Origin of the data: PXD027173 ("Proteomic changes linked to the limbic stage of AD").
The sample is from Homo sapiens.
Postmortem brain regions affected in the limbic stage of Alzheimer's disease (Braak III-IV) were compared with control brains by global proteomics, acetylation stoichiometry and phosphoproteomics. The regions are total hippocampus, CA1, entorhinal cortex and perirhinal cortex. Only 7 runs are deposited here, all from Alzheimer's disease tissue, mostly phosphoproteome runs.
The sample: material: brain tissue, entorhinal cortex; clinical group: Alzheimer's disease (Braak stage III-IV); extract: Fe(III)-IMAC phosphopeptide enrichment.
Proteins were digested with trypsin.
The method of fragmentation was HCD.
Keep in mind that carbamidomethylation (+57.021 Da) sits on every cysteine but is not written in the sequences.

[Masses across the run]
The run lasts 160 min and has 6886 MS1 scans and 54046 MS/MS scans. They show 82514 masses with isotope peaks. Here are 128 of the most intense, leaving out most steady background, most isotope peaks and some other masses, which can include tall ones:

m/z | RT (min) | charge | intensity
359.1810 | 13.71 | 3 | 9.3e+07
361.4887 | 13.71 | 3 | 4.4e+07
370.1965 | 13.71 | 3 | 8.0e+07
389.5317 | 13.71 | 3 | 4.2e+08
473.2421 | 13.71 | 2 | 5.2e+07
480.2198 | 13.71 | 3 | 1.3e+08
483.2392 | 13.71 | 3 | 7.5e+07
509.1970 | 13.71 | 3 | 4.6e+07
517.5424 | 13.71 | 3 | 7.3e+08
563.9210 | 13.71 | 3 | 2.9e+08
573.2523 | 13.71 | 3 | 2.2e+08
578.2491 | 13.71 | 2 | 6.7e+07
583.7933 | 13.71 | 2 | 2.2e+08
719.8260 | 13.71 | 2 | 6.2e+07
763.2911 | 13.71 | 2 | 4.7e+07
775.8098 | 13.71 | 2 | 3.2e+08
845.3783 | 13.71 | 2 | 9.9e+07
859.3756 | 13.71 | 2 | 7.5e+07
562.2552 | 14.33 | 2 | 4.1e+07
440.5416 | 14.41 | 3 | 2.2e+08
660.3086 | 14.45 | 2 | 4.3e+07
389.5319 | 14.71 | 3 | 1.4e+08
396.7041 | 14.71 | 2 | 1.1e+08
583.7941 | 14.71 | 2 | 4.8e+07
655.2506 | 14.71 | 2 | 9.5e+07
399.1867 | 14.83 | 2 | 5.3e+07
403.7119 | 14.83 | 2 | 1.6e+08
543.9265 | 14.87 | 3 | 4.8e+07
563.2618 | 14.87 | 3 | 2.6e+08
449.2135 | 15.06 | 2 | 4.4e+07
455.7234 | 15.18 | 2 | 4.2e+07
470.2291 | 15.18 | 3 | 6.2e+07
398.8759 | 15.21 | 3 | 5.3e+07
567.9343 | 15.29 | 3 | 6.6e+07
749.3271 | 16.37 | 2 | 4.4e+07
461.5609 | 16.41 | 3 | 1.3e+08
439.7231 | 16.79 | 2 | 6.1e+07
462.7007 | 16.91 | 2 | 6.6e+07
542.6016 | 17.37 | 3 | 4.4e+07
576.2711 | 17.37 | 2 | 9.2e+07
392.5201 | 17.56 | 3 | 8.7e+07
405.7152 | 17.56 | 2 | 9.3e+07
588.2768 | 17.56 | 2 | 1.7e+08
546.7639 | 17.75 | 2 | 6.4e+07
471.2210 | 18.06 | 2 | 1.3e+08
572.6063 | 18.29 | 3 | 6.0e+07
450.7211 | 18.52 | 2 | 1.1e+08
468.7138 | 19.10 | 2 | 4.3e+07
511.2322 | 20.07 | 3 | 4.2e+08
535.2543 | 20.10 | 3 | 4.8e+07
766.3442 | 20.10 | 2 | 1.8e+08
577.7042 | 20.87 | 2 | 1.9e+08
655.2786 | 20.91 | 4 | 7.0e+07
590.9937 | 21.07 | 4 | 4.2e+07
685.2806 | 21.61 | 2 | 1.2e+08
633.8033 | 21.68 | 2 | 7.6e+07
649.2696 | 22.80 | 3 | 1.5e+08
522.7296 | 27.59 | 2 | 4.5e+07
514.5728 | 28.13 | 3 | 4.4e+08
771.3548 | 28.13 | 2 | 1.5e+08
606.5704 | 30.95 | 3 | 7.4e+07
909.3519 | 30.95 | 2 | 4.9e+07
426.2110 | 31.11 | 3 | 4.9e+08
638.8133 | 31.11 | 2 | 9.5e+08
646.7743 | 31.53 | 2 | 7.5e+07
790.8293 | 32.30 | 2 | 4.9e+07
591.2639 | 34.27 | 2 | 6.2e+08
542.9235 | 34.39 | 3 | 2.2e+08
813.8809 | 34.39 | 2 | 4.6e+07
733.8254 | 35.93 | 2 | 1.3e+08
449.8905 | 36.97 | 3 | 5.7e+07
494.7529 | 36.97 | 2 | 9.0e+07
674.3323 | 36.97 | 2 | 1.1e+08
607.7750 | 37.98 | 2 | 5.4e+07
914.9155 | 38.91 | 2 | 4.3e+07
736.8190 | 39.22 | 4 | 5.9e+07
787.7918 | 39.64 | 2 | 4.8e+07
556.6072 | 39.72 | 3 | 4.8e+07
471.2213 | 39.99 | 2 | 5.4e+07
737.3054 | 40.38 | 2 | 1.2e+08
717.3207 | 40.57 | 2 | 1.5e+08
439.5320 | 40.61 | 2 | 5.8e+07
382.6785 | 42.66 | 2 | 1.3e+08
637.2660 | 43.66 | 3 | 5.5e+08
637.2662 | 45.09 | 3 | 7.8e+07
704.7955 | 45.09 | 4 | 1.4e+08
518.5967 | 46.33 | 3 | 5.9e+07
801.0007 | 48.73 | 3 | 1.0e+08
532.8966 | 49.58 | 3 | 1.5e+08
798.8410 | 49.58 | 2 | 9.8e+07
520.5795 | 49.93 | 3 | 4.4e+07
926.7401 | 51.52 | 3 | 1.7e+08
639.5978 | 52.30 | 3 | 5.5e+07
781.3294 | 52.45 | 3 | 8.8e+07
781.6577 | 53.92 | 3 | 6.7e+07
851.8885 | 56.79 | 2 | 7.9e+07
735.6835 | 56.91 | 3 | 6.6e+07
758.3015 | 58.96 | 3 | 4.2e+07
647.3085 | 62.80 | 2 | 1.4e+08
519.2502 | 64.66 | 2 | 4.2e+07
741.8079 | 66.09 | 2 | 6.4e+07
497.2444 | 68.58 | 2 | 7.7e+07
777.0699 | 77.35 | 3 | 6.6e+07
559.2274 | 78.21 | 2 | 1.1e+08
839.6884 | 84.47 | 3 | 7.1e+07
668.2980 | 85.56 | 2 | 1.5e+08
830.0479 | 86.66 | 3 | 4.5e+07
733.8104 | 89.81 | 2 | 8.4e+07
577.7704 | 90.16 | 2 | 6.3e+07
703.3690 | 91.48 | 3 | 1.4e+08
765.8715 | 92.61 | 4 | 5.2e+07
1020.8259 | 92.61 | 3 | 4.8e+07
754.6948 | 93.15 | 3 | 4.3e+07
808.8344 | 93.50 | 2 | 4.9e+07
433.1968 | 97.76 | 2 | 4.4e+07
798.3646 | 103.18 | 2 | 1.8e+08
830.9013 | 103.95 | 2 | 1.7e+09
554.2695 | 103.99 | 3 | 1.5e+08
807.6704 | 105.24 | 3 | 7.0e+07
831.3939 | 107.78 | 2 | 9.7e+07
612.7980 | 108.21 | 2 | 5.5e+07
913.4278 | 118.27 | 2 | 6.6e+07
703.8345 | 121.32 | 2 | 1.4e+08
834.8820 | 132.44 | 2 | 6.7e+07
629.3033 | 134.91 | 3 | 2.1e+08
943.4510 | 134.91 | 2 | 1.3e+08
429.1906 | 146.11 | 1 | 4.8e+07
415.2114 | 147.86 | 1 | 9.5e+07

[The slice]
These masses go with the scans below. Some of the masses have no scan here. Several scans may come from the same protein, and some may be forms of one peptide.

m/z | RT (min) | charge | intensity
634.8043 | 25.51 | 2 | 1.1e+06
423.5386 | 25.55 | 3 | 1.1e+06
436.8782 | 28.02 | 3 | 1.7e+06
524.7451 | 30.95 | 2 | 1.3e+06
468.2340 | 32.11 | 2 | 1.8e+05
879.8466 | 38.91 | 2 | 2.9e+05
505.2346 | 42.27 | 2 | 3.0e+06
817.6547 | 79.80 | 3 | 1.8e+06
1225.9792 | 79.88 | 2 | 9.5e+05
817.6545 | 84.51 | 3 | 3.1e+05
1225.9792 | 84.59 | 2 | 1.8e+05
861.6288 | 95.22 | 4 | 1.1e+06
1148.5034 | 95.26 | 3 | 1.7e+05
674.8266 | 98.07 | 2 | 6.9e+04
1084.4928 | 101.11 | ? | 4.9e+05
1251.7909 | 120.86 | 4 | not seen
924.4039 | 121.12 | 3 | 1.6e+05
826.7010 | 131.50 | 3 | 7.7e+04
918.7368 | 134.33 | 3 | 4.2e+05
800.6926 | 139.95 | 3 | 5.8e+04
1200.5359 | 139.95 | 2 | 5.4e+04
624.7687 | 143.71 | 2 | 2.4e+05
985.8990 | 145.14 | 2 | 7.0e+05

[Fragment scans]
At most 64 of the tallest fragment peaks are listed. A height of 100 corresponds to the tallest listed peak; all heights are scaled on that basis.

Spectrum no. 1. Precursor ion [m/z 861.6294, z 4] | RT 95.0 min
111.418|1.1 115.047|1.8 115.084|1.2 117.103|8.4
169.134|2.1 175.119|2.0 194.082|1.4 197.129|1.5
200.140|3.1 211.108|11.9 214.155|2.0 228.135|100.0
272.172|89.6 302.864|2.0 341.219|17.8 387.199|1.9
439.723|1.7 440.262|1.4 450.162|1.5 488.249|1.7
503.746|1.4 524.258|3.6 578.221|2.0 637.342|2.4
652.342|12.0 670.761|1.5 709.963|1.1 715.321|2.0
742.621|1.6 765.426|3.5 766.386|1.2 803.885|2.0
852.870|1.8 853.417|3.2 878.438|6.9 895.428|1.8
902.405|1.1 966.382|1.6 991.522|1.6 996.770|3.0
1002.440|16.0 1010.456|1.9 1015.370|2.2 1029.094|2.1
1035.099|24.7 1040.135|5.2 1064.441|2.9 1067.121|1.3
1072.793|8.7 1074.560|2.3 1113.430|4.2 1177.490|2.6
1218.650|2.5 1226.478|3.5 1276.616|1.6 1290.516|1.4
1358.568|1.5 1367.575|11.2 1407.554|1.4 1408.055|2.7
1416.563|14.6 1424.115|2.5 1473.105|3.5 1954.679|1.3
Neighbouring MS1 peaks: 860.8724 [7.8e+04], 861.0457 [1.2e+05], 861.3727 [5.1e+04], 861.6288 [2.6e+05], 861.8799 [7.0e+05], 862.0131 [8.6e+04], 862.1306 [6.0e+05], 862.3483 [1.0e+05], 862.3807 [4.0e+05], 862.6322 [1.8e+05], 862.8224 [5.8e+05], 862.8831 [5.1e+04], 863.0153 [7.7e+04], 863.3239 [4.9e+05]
Proposed sequence: VQIPVSRPDPEPVSDNEEDS(ph)YDEEIHDPR
Reliability: 85%
Competing matches: VQIPVSRPDPEPVS(ph)DNEEDSYDEEIHDPR - 10%
Interpreted peaks, taking the likeliest candidate:
ion	m/z
b2	228.135
y2	272.172
y26+++	1035.099
b3	341.219
PVSRPD internal	652.342
b2-NH3	211.108
y27+++	1072.793
y18++	1113.430
y4	524.258
y20++	1226.478
a2	200.140
y18-H3PO4++	1064.441
y20-H3PO4++	1177.490
b11	1218.650
y5	637.342
y16++	1015.370
PV-CO internal	169.134
y1	175.119
y8	1010.456
y3	387.199
y7	895.428
y18+++	742.621
y16-H3PO4++	966.382
PV internal	197.129
y10++	670.761
PVSR internal	440.262
y6	766.386

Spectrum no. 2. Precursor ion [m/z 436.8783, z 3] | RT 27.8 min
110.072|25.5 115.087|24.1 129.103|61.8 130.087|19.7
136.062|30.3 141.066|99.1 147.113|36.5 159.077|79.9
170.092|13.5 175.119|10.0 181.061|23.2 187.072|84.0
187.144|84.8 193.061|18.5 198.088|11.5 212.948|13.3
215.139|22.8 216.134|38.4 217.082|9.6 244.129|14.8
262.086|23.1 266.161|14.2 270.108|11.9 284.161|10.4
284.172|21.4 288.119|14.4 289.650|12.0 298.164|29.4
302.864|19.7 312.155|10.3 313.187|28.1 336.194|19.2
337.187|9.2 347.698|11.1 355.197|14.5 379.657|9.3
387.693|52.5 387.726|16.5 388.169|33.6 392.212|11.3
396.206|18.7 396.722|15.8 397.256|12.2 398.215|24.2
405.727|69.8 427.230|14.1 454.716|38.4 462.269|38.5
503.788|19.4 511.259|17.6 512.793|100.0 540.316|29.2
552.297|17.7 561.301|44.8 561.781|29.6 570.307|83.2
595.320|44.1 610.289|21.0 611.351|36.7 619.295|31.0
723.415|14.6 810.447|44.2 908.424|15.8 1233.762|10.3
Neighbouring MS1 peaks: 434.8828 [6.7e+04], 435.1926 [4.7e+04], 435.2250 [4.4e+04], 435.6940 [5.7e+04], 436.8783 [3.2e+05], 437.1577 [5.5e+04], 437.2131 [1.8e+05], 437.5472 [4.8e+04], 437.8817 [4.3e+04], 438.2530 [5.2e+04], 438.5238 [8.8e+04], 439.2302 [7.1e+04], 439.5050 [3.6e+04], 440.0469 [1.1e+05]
Proposed sequence: ADTISKS(ph)ELHK
Reliability: 99%
Interpreted peaks:
ion	m/z
y9-H3PO4++	512.793
TI-CO internal	187.144
b2	187.072
y10-H3PO4++	570.307
a2	159.077
y7-H3PO4++	405.727
y1-H2O	129.103
y7-H3PO4	810.447
y5-H3PO4	595.320
y8-H3PO4++	462.269
SK internal	216.134
y7++	454.716
y1	147.113
y10++	619.295
y9++	561.781
y5-H3PO4++	298.164
H immonium	110.072
TI internal	215.139
y2	284.172
y10-H2O++	610.289
y1-NH3	130.087
y8++	511.259
y7	908.424
y6-H3PO4	723.415
b3	288.119
y2-H2O	266.161
y3	397.256
b3-H2O	270.108
DT internal	217.082

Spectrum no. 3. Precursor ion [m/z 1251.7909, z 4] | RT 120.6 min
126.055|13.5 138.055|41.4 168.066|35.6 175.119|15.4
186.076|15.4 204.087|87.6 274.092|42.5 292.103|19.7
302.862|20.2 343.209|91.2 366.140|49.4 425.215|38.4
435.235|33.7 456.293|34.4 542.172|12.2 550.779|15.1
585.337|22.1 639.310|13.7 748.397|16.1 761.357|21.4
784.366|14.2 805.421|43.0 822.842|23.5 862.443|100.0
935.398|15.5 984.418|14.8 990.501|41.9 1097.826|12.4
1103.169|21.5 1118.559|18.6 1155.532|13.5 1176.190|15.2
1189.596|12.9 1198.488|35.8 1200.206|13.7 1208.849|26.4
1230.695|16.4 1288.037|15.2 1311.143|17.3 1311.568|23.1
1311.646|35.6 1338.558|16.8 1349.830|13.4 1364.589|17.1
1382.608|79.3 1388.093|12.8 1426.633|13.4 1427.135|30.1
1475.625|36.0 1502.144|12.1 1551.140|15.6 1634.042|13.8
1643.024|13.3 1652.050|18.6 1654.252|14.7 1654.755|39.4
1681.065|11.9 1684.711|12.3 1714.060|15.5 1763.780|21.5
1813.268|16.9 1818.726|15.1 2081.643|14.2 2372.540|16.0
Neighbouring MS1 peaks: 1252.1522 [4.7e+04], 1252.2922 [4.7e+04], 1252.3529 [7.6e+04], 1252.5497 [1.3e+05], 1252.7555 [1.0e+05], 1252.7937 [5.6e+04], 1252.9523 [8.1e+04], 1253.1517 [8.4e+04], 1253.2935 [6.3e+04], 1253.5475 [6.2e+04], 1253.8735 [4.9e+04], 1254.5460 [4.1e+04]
Proposed sequence: none found

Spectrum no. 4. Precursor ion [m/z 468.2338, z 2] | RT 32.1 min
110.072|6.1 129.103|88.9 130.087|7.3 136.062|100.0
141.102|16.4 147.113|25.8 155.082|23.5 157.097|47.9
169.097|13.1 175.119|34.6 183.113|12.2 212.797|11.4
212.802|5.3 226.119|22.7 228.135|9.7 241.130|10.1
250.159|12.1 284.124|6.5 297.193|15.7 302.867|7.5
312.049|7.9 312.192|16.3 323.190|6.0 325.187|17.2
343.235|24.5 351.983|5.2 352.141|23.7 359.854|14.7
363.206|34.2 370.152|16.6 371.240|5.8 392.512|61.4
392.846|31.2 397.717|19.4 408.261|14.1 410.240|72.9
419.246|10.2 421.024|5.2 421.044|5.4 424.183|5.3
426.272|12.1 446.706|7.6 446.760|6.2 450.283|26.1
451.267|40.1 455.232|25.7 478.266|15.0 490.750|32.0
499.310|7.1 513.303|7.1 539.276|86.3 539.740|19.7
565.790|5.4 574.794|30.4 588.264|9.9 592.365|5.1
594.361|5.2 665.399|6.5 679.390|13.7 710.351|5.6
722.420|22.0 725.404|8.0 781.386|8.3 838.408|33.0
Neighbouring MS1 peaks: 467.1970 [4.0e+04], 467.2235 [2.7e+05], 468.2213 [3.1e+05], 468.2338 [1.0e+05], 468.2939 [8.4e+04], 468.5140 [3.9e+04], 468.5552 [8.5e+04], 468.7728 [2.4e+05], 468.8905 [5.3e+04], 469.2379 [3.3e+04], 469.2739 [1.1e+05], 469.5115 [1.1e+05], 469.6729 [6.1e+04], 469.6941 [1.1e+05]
Proposed sequence: PGAVST(ph)PVK
Reliability: 95%
Interpreted peaks:
ion	m/z
y1-H2O	129.103
y8	838.408
y1	147.113
y3	343.235
b2	155.082
b3	226.119
b4	325.187
a4	297.193
y4-H3PO4	426.272
prec-H3PO4++	419.246
y7	781.386
y1-NH3	130.087
y5-H3PO4	513.303
y6	710.351

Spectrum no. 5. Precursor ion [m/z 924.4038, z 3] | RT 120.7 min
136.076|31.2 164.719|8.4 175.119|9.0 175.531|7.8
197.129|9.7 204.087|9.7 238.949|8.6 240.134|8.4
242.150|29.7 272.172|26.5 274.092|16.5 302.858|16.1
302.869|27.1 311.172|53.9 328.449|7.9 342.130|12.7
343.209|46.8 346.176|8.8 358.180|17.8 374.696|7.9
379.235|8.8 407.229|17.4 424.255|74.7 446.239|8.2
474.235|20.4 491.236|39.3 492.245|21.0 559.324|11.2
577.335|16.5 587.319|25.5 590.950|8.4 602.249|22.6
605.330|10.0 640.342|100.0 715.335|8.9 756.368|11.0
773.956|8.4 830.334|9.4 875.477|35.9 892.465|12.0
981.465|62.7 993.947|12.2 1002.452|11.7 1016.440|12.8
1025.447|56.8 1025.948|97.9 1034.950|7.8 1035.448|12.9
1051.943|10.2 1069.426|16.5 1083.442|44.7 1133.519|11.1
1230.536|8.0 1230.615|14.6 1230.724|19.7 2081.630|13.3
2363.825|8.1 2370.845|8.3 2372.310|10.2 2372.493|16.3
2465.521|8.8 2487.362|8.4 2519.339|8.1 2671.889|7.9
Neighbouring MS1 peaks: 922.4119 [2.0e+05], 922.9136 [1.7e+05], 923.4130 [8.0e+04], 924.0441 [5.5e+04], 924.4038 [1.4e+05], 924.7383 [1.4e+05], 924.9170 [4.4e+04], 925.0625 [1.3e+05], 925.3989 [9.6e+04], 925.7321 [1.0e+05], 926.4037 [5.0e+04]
Proposed sequence: GAIYSIPIM(ox)EDGGGGS(ph)STPEDPAEAPR isolated at M+1
Reliability: 35%
Competing matches: GAIYSIPIM(ox)EDGGGGSST(ph)PEDPAEAPR isolated at M+1 - 25%; GAIYSIPIM(ox)EDGGGGSS(ph)TPEDPAEAPR isolated at M+1 - 25%
Interpreted peaks, taking the likeliest candidate:
ion	m/z
y6	640.342
y9	981.465
y3	343.209
y21++	1083.442
y9++	491.236
Y immonium	136.076
b3	242.150
y2	272.172
b6-H2O	587.319
PIM(ox)ED internal	602.249
b5	492.245
b5-H2O	474.235
PIM(ox) internal	358.180
a6	577.335
PED internal	342.130
b6	605.330
y1	175.119

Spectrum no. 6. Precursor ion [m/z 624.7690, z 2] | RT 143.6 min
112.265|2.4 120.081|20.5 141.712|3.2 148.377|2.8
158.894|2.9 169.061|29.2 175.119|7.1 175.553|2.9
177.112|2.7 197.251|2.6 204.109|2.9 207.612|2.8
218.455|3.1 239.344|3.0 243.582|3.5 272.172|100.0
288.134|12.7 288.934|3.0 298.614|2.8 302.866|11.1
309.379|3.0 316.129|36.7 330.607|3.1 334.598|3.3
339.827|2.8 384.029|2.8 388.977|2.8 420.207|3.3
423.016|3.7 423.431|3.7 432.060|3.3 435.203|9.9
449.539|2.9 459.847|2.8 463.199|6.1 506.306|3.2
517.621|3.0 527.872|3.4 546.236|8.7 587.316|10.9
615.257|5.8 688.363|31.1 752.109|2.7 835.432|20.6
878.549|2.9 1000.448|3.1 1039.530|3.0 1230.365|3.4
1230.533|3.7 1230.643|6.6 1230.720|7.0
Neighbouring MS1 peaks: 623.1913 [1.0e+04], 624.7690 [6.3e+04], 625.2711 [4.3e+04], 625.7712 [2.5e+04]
Proposed sequence: (ac)-S(ph)GFFTSLDPR
Reliability: 99%
Interpreted peaks:
ion	m/z
y2	272.172
b3-H3PO4	316.129
y6	688.363
b2-H3PO4	169.061
y7	835.432
F immonium	120.081
y5	587.316
y1	175.119
b4-H3PO4	463.199
y9	1039.530

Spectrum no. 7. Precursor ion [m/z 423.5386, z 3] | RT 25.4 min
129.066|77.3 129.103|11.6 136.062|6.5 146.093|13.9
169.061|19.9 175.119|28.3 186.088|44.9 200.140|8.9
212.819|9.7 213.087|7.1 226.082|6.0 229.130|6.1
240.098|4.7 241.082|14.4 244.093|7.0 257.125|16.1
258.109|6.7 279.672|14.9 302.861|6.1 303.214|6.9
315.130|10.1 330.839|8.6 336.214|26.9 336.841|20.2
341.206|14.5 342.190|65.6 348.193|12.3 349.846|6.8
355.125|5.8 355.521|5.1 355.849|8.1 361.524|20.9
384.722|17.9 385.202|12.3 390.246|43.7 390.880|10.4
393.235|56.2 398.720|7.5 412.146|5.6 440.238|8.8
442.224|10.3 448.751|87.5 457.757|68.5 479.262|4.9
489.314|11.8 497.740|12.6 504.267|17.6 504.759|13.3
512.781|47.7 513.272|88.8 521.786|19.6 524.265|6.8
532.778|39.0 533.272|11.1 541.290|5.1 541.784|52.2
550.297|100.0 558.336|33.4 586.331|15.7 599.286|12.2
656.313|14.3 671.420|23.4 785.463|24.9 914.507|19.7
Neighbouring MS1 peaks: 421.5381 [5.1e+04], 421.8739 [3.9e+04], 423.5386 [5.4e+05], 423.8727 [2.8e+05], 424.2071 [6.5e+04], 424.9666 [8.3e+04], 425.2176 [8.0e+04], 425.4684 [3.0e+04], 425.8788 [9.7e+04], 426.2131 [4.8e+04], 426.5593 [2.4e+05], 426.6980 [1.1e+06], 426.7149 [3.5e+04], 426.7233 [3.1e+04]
Proposed sequence: AGQENIS(ph)VSKR
Reliability: 99%
Interpreted peaks:
ion	m/z
y10-H3PO4++	550.297
b2	129.066
y8-H3PO4++	457.757
y7-H3PO4++	393.235
GQ internal	186.088
y3	390.246
y5-H3PO4	558.336
y1	175.119
y6-H3PO4++	336.214
y7-H3PO4	785.463
y6-H3PO4	671.420
y8-H3PO4	914.507
y9-H3PO4++	521.786
b3	257.125
y5-H3PO4++	279.672
y5	656.313
y8-H2O++	497.740
y6++	385.202
y10++	599.286
y4	489.314
prec-H3PO4+++	390.880
y7++	442.224
GQE internal	315.130
EN internal	244.093
y2	303.214
QE internal	258.109
a3	229.130
EN-H2O internal	226.082
b3-NH3	240.098

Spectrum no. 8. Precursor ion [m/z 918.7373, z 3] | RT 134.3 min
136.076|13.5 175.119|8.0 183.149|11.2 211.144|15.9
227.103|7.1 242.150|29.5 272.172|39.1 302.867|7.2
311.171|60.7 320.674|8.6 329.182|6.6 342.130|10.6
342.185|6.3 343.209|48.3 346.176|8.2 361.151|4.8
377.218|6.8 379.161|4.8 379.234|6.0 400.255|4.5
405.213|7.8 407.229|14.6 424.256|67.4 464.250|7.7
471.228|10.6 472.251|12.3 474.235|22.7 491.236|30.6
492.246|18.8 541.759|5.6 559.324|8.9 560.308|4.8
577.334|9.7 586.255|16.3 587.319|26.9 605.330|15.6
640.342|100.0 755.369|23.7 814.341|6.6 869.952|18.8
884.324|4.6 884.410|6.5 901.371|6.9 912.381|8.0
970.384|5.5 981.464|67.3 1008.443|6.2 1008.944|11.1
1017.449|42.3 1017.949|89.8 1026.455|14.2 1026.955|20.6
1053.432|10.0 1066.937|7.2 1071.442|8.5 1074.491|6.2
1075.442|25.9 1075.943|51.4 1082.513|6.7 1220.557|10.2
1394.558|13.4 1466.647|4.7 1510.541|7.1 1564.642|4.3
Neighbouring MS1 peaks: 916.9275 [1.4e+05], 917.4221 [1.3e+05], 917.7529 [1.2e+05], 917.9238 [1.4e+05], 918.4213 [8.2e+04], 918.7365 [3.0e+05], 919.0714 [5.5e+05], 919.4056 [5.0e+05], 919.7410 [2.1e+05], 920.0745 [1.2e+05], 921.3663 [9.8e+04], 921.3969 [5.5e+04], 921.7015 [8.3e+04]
Proposed sequence: GAIYSIPIMEDGGGGS(ph)STPEDPAEAPR
Reliability: 50%
Competing matches: GAIYSIPIMEDGGGGSS(ph)TPEDPAEAPR - 45%
Interpreted peaks, taking the likeliest candidate:
ion	m/z
y6	640.342
y9	981.464
y21++ isotope	1075.943
y3	343.209
y2	272.172
y9++	491.236
b3	242.150
b6-H2O	587.319
y21++	1075.442
y7	755.369
b5-H2O	474.235
y21-H3PO4++ isotope	1026.955
b5	492.246
PIMED internal	586.255
IP internal	211.144
b6	605.330
y21-H3PO4++	1026.455
Y immonium	136.076
y4	472.251
IP-CO internal	183.149
PIME internal	471.228
PED internal	342.130
a6	577.334
y6++	320.674
y1	175.119
b4	405.213
a5	464.250
y21-NH3++	1066.937
PE internal	227.103
a4	377.218
y10	1082.513
y8	884.410
PIM internal	342.185
y10++	541.759
y16-H3PO4	1466.647
y16	1564.642

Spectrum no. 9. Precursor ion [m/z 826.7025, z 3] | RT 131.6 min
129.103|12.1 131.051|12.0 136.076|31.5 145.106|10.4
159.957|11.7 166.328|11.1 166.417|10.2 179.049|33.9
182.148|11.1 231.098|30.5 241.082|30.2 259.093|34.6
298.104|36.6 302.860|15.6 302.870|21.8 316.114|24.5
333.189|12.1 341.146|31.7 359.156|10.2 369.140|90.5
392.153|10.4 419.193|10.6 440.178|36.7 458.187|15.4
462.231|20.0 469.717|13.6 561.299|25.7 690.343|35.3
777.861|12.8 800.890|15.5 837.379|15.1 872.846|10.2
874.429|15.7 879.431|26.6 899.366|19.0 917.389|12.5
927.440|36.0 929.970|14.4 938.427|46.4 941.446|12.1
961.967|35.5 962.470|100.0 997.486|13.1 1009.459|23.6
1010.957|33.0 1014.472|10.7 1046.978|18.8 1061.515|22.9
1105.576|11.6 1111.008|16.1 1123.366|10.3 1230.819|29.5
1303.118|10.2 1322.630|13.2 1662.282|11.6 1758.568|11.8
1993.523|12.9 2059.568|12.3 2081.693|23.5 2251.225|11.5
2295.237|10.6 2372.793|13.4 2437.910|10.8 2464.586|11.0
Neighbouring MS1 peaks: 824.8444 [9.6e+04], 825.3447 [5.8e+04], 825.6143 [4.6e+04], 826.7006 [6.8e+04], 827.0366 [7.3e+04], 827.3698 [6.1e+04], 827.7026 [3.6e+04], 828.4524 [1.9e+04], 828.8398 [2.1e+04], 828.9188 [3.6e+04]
Proposed sequence: EEGAAPS(ph)PTHVAELATM(ox)EVESAR
Reliability: 75%
Competing matches: EEGAAPSPT(ph)HVAELATM(ox)EVESAR - 20%
Interpreted peaks, taking the likeliest candidate:
ion	m/z
b4-H2O	369.140
y8	938.427
b5-H2O	440.178
b3-H2O	298.104
y18-H3PO4++	961.967
y6	690.343
b2	259.093
y18++	1010.957
a2	231.098
b2-H2O	241.082
y5	561.299
b3	316.114
y9	1009.459
y21-H3PO4++	1061.515
y4	462.231
y8-CH4SO	874.429
b5	458.187
y7	837.379
y8++	469.717
y12	1322.630
y19-H3PO4++	997.486
y3	333.189
y7++	419.193

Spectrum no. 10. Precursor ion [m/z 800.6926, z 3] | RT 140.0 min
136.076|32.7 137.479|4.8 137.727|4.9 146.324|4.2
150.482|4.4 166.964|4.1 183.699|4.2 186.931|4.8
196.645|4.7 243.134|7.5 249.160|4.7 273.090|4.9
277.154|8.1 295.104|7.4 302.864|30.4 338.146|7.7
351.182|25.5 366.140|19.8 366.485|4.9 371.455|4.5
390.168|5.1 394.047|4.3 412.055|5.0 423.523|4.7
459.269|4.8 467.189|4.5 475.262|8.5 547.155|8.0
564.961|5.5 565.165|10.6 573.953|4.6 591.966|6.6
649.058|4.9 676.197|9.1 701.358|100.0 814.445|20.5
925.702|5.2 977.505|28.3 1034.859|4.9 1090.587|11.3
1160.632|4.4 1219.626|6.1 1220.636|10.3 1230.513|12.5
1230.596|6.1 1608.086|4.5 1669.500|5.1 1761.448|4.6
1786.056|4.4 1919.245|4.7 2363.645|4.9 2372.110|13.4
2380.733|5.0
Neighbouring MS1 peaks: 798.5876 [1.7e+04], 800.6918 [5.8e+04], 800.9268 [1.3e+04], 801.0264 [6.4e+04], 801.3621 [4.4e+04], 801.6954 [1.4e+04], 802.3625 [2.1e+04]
Proposed sequence: (pyro)-QNS(ph)ATESAESIEIYIPEAQTR
Reliability: 90%
Interpreted peaks:
ion	m/z
y6	701.358
Y immonium	136.076
y8	977.505
y6++	351.182
y7	814.445
b4-H3PO4	366.140
y9	1090.587
b5	565.165
b6-H2O	676.197
y4	475.262
IY internal	277.154
b5-H2O	547.155
IE internal	243.134
b3-H3PO4	295.104
y10	1219.626
IY-CO internal	249.160
b5-H3PO4	467.189

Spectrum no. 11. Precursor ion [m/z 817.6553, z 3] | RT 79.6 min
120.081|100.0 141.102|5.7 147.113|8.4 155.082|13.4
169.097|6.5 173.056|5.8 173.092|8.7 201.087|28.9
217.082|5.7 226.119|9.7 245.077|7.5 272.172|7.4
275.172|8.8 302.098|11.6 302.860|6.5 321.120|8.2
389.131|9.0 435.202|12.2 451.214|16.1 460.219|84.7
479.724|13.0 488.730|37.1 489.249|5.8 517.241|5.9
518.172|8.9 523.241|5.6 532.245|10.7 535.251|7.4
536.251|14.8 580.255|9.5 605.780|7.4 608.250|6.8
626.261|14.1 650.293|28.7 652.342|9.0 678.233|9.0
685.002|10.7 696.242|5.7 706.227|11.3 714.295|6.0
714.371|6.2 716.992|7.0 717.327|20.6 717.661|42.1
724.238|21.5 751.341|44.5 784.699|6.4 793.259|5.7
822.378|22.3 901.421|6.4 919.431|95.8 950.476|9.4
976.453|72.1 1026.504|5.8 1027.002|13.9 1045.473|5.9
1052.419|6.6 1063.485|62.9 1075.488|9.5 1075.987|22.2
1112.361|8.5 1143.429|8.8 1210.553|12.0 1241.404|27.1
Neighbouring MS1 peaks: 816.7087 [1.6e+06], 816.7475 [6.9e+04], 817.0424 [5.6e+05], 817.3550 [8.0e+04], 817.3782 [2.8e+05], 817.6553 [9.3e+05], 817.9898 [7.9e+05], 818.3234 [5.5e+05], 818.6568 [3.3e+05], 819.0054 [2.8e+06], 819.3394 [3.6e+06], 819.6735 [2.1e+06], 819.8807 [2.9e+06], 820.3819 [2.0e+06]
Proposed sequence: EACS(ph)PVSEGDEFSGPATNTCGAK
Reliability: 99%
Interpreted peaks:
ion	m/z
F immonium	120.081
y9	919.431
y9++	460.219
y10	976.453
y11	1063.485
y7	751.341
y10++	488.730
b2	201.087
y6	650.293
b11	1241.404
y8	822.378
b6	724.238
y9-H2O++	451.214
y5	536.251
b6-H3PO4	626.261
GP internal	155.082
y10-H2O++	479.724
y4	435.202
y12	1210.553
EGD internal	302.098
b6-H2O	706.227
y11++	532.245
GPA internal	226.119
SEGD internal	389.131
y3	275.172
b11-H3PO4	1143.429
a2	173.092
b10	1112.361
y1	147.113
DE internal	245.077
y12++	605.780
PA internal	169.097
y9-H2O	901.421
y11-H2O	1045.473
GD internal	173.056
PA-CO internal	141.102
a6	696.242
b7-H2O	793.259
SE internal	217.082
y11-H2O++	523.241

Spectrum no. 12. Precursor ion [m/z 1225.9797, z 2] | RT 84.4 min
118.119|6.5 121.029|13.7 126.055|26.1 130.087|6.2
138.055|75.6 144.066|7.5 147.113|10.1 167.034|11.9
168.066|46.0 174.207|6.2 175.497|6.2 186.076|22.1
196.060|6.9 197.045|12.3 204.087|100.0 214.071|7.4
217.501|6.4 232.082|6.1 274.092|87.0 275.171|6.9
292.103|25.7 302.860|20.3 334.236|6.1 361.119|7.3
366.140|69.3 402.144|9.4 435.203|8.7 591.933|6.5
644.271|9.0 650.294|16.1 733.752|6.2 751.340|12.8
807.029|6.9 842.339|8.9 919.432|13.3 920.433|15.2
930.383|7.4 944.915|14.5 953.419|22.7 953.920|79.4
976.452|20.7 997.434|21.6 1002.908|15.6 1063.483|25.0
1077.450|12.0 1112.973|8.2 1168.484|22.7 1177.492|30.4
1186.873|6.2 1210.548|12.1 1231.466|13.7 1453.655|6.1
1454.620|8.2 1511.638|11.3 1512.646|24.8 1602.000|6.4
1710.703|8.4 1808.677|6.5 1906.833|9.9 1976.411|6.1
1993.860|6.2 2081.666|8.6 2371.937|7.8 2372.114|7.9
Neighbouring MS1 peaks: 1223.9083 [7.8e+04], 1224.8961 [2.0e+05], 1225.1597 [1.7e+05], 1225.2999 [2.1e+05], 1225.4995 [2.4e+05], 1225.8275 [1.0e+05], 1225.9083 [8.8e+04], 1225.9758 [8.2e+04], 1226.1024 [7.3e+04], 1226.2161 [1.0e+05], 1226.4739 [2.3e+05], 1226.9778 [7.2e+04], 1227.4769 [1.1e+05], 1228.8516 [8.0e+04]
Same neutral mass as scan 11, in a different charge state, but 5 min later. A modification may sit on another residue here, which would move the fragments between the two sites. Shared peaks include scan 11's y3, y4, y6, y7, y9, y10, y11 and y12.
Proposed sequence: EACSPVS(ph)EGDEFSGPATNTCGAK
Reliability: 95%
Interpreted peaks:
ion	m/z
y11	1063.483
y19-H3PO4++	953.419
y10	976.452
y6	650.294
y9 isotope	920.433
y9	919.432
y7	751.340
y12	1210.548
y15	1511.638
y1	147.113
b6	644.271
b8-H3PO4	842.339
y4	435.203
y14	1454.620
b3	361.119
y3	275.171
y1-NH3	130.087

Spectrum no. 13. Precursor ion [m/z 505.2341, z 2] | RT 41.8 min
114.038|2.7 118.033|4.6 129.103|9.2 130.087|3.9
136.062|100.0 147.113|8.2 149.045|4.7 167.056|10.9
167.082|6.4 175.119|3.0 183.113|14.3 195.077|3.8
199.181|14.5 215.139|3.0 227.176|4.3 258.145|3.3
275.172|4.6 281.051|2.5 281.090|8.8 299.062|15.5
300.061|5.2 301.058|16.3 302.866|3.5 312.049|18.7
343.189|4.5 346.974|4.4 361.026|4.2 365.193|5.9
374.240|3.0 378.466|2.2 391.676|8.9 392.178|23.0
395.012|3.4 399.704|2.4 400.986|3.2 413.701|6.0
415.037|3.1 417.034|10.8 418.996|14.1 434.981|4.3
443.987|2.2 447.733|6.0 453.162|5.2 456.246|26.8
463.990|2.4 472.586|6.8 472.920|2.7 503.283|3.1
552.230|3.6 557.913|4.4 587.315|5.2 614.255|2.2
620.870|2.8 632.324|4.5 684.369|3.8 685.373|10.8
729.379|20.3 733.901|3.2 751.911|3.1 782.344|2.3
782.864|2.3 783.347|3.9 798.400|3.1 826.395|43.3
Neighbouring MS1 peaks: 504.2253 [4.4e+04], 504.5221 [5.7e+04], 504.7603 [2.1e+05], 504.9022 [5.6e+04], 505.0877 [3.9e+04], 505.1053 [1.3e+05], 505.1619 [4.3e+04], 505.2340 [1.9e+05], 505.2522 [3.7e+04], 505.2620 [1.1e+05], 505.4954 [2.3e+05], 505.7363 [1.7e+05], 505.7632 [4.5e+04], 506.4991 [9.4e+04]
Proposed sequence: LS(ph)PEEVQK
Reliability: 99%
Interpreted peaks:
ion	m/z
prec-H3PO4++	456.246
y6	729.379
b2-H3PO4	183.113
y1-H2O	129.103
b2	281.090
y1	147.113
y6++	365.193
y2	275.172
y5	632.324
y1-NH3	130.087
y2-NH3	258.145
y7-H3PO4	798.400
y4	503.283
y3	374.240
y7-H3PO4++	399.704

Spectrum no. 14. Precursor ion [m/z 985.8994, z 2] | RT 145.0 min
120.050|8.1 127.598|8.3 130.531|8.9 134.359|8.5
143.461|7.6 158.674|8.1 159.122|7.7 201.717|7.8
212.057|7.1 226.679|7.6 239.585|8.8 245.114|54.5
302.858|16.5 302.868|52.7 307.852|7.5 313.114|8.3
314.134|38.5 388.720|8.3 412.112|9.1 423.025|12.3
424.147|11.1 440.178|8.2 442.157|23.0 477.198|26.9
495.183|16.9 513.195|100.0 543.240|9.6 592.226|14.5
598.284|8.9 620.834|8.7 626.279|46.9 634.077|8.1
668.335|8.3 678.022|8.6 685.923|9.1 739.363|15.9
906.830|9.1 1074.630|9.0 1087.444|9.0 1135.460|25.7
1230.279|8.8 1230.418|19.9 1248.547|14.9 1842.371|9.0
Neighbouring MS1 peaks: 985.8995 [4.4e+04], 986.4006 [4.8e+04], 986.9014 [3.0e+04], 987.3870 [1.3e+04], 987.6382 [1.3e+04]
Proposed sequence: (pyro)-QNSEALIANDELDYS(ph)PE
Reliability: 99%
Interpreted peaks:
ion	m/z
b5	513.195
y2	245.114
b6	626.279
y3-H3PO4	314.134
y4-H3PO4	477.198
b4	442.157
b5-H2O	495.183
b7	739.363
y5-H3PO4	592.226
b4-H2O	424.147
y3	412.112
a6	598.284
b3	313.114

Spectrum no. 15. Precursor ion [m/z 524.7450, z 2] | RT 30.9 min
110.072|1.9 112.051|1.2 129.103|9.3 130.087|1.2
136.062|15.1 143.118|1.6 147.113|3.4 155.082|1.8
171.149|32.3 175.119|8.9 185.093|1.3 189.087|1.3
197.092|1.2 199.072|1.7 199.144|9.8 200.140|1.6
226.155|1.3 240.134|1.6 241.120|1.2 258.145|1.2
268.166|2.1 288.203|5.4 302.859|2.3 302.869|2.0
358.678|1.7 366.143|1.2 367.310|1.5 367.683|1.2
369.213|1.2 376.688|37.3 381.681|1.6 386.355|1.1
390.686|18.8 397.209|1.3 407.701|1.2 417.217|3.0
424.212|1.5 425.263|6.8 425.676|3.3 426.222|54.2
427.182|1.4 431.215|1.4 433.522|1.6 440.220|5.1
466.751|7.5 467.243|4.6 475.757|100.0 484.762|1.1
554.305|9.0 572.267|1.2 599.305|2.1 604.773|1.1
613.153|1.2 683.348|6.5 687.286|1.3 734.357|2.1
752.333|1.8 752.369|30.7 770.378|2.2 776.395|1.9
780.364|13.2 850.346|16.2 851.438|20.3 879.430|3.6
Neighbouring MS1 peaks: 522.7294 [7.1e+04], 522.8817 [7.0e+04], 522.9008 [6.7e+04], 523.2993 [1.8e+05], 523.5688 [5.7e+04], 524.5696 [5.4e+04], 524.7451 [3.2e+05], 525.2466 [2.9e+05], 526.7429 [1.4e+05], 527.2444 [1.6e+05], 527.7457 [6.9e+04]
Proposed sequence: VVS(ph)EEHLR
Reliability: 99%
Interpreted peaks:
ion	m/z
prec-H3PO4++	475.757
y7-H3PO4++	426.222
y6-H3PO4++	376.688
a2	171.149
y6-H3PO4	752.369
y7-H3PO4	851.438
y6	850.346
b2	199.144
y4	554.305
y1	175.119
y3	425.263
y5	683.348
y2	288.203
y6++	425.676
b3-H3PO4	268.166
b7-H3PO4	776.395
H immonium	110.072
b4-H3PO4	397.209
b3	366.143

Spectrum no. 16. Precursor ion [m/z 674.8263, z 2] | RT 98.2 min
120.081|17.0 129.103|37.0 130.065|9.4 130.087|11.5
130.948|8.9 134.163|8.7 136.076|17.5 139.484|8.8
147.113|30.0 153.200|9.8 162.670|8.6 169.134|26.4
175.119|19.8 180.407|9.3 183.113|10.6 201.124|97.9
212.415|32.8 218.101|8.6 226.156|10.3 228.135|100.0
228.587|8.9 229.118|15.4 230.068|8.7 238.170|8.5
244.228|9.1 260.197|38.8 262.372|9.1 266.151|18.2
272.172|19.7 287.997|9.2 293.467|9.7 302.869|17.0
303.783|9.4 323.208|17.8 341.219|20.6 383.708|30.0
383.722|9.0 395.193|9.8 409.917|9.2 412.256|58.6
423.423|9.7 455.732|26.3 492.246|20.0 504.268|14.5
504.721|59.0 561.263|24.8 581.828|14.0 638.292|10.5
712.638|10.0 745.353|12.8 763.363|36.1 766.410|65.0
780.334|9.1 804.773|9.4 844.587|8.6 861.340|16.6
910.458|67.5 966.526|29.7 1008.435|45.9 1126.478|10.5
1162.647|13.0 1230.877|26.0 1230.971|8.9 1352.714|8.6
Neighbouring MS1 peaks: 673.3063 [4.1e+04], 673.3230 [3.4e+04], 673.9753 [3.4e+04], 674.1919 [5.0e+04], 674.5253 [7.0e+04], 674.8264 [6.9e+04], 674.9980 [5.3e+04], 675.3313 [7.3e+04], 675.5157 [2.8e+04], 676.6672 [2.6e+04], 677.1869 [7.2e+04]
Proposed sequence: LNIPMS(ph)QVNPR
Reliability: 99%
Interpreted peaks:
ion	m/z
b2	228.135
y8-H3PO4	910.458
y8++	504.721
y8	1008.435
y8-H3PO4++	455.732
y9++	561.263
b3	341.219
y1	175.119
y2	272.172
b3-H2O	323.208
y6	780.334

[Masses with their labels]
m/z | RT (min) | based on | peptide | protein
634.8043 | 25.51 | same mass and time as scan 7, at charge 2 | AGQENIS(ph)VSKR | ATP1A2
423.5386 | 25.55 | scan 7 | AGQENIS(ph)VSKR | ATP1A2
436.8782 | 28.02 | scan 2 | ADTISKS(ph)ELHK | SEPTIN8
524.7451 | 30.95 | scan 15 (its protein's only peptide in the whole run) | VVS(ph)EEHLR | CHIC1 (rests on one peptide)
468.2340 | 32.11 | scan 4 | PGAVST(ph)PVK | TJP1
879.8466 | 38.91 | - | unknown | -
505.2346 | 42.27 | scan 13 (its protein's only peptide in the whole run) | LS(ph)PEEVQK | CORO7 (or a close relative) (rests on one peptide)
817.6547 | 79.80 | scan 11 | EACS(ph)PVSEGDEFSGPATNTCGAK | SLC7A14
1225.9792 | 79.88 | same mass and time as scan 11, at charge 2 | EACS(ph)PVSEGDEFSGPATNTCGAK | SLC7A14
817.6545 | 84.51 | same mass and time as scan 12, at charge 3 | EACSPVS(ph)EGDEFSGPATNTCGAK | SLC7A14
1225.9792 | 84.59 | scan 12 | EACSPVS(ph)EGDEFSGPATNTCGAK | SLC7A14
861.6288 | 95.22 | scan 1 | VQIPVSRPDPEPVSDNEEDS(ph)YDEEIHDPR (site uncertain) | TJP1
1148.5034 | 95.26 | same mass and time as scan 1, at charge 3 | VQIPVSRPDPEPVSDNEEDS(ph)YDEEIHDPR (site uncertain) | TJP1
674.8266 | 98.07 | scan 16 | LNIPMS(ph)QVNPR | ATP1A2
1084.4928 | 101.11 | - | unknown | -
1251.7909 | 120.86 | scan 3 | unknown | -
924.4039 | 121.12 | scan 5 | GAIYSIPIM(ox)EDGGGGS(ph)STPEDPAEAPR isolated at M+1 (site uncertain) | BCAN
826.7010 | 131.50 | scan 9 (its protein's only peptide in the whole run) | EEGAAPS(ph)PTHVAELATM(ox)EVESAR (site uncertain) | SNX15 (rests on one peptide)
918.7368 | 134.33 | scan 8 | GAIYSIPIMEDGGGGS(ph)STPEDPAEAPR (site uncertain) | BCAN
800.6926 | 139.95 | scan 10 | (pyro)-QNS(ph)ATESAESIEIYIPEAQTR | DLGAP1
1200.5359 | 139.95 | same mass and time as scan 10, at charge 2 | (pyro)-QNS(ph)ATESAESIEIYIPEAQTR | DLGAP1
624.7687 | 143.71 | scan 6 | (ac)-S(ph)GFFTSLDPR | SLC7A14
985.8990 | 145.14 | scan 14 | (pyro)-QNSEALIANDELDYS(ph)PE | SLC7A14

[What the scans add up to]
- Scans 1 and 4: 2 peptides of Tight junction protein 1 (TJP1, Q07157). These scans cover residues 112-140 and 349-357 of its 1748 residues.
- Scans 6, 11, 12 and 14: 3 peptides of Solute carrier family 7 member 14 (SLC7A14, Q8TBB6). These scans cover residues 2-11, 462-484 and 755-771 of its 771 residues.
- Scans 7 and 16: 2 peptides of Sodium/potassium-transporting ATPase subunit alpha-2 (ATP1A2, P50993). These scans cover residues 433-443 and 645-655 of its 1020 residues.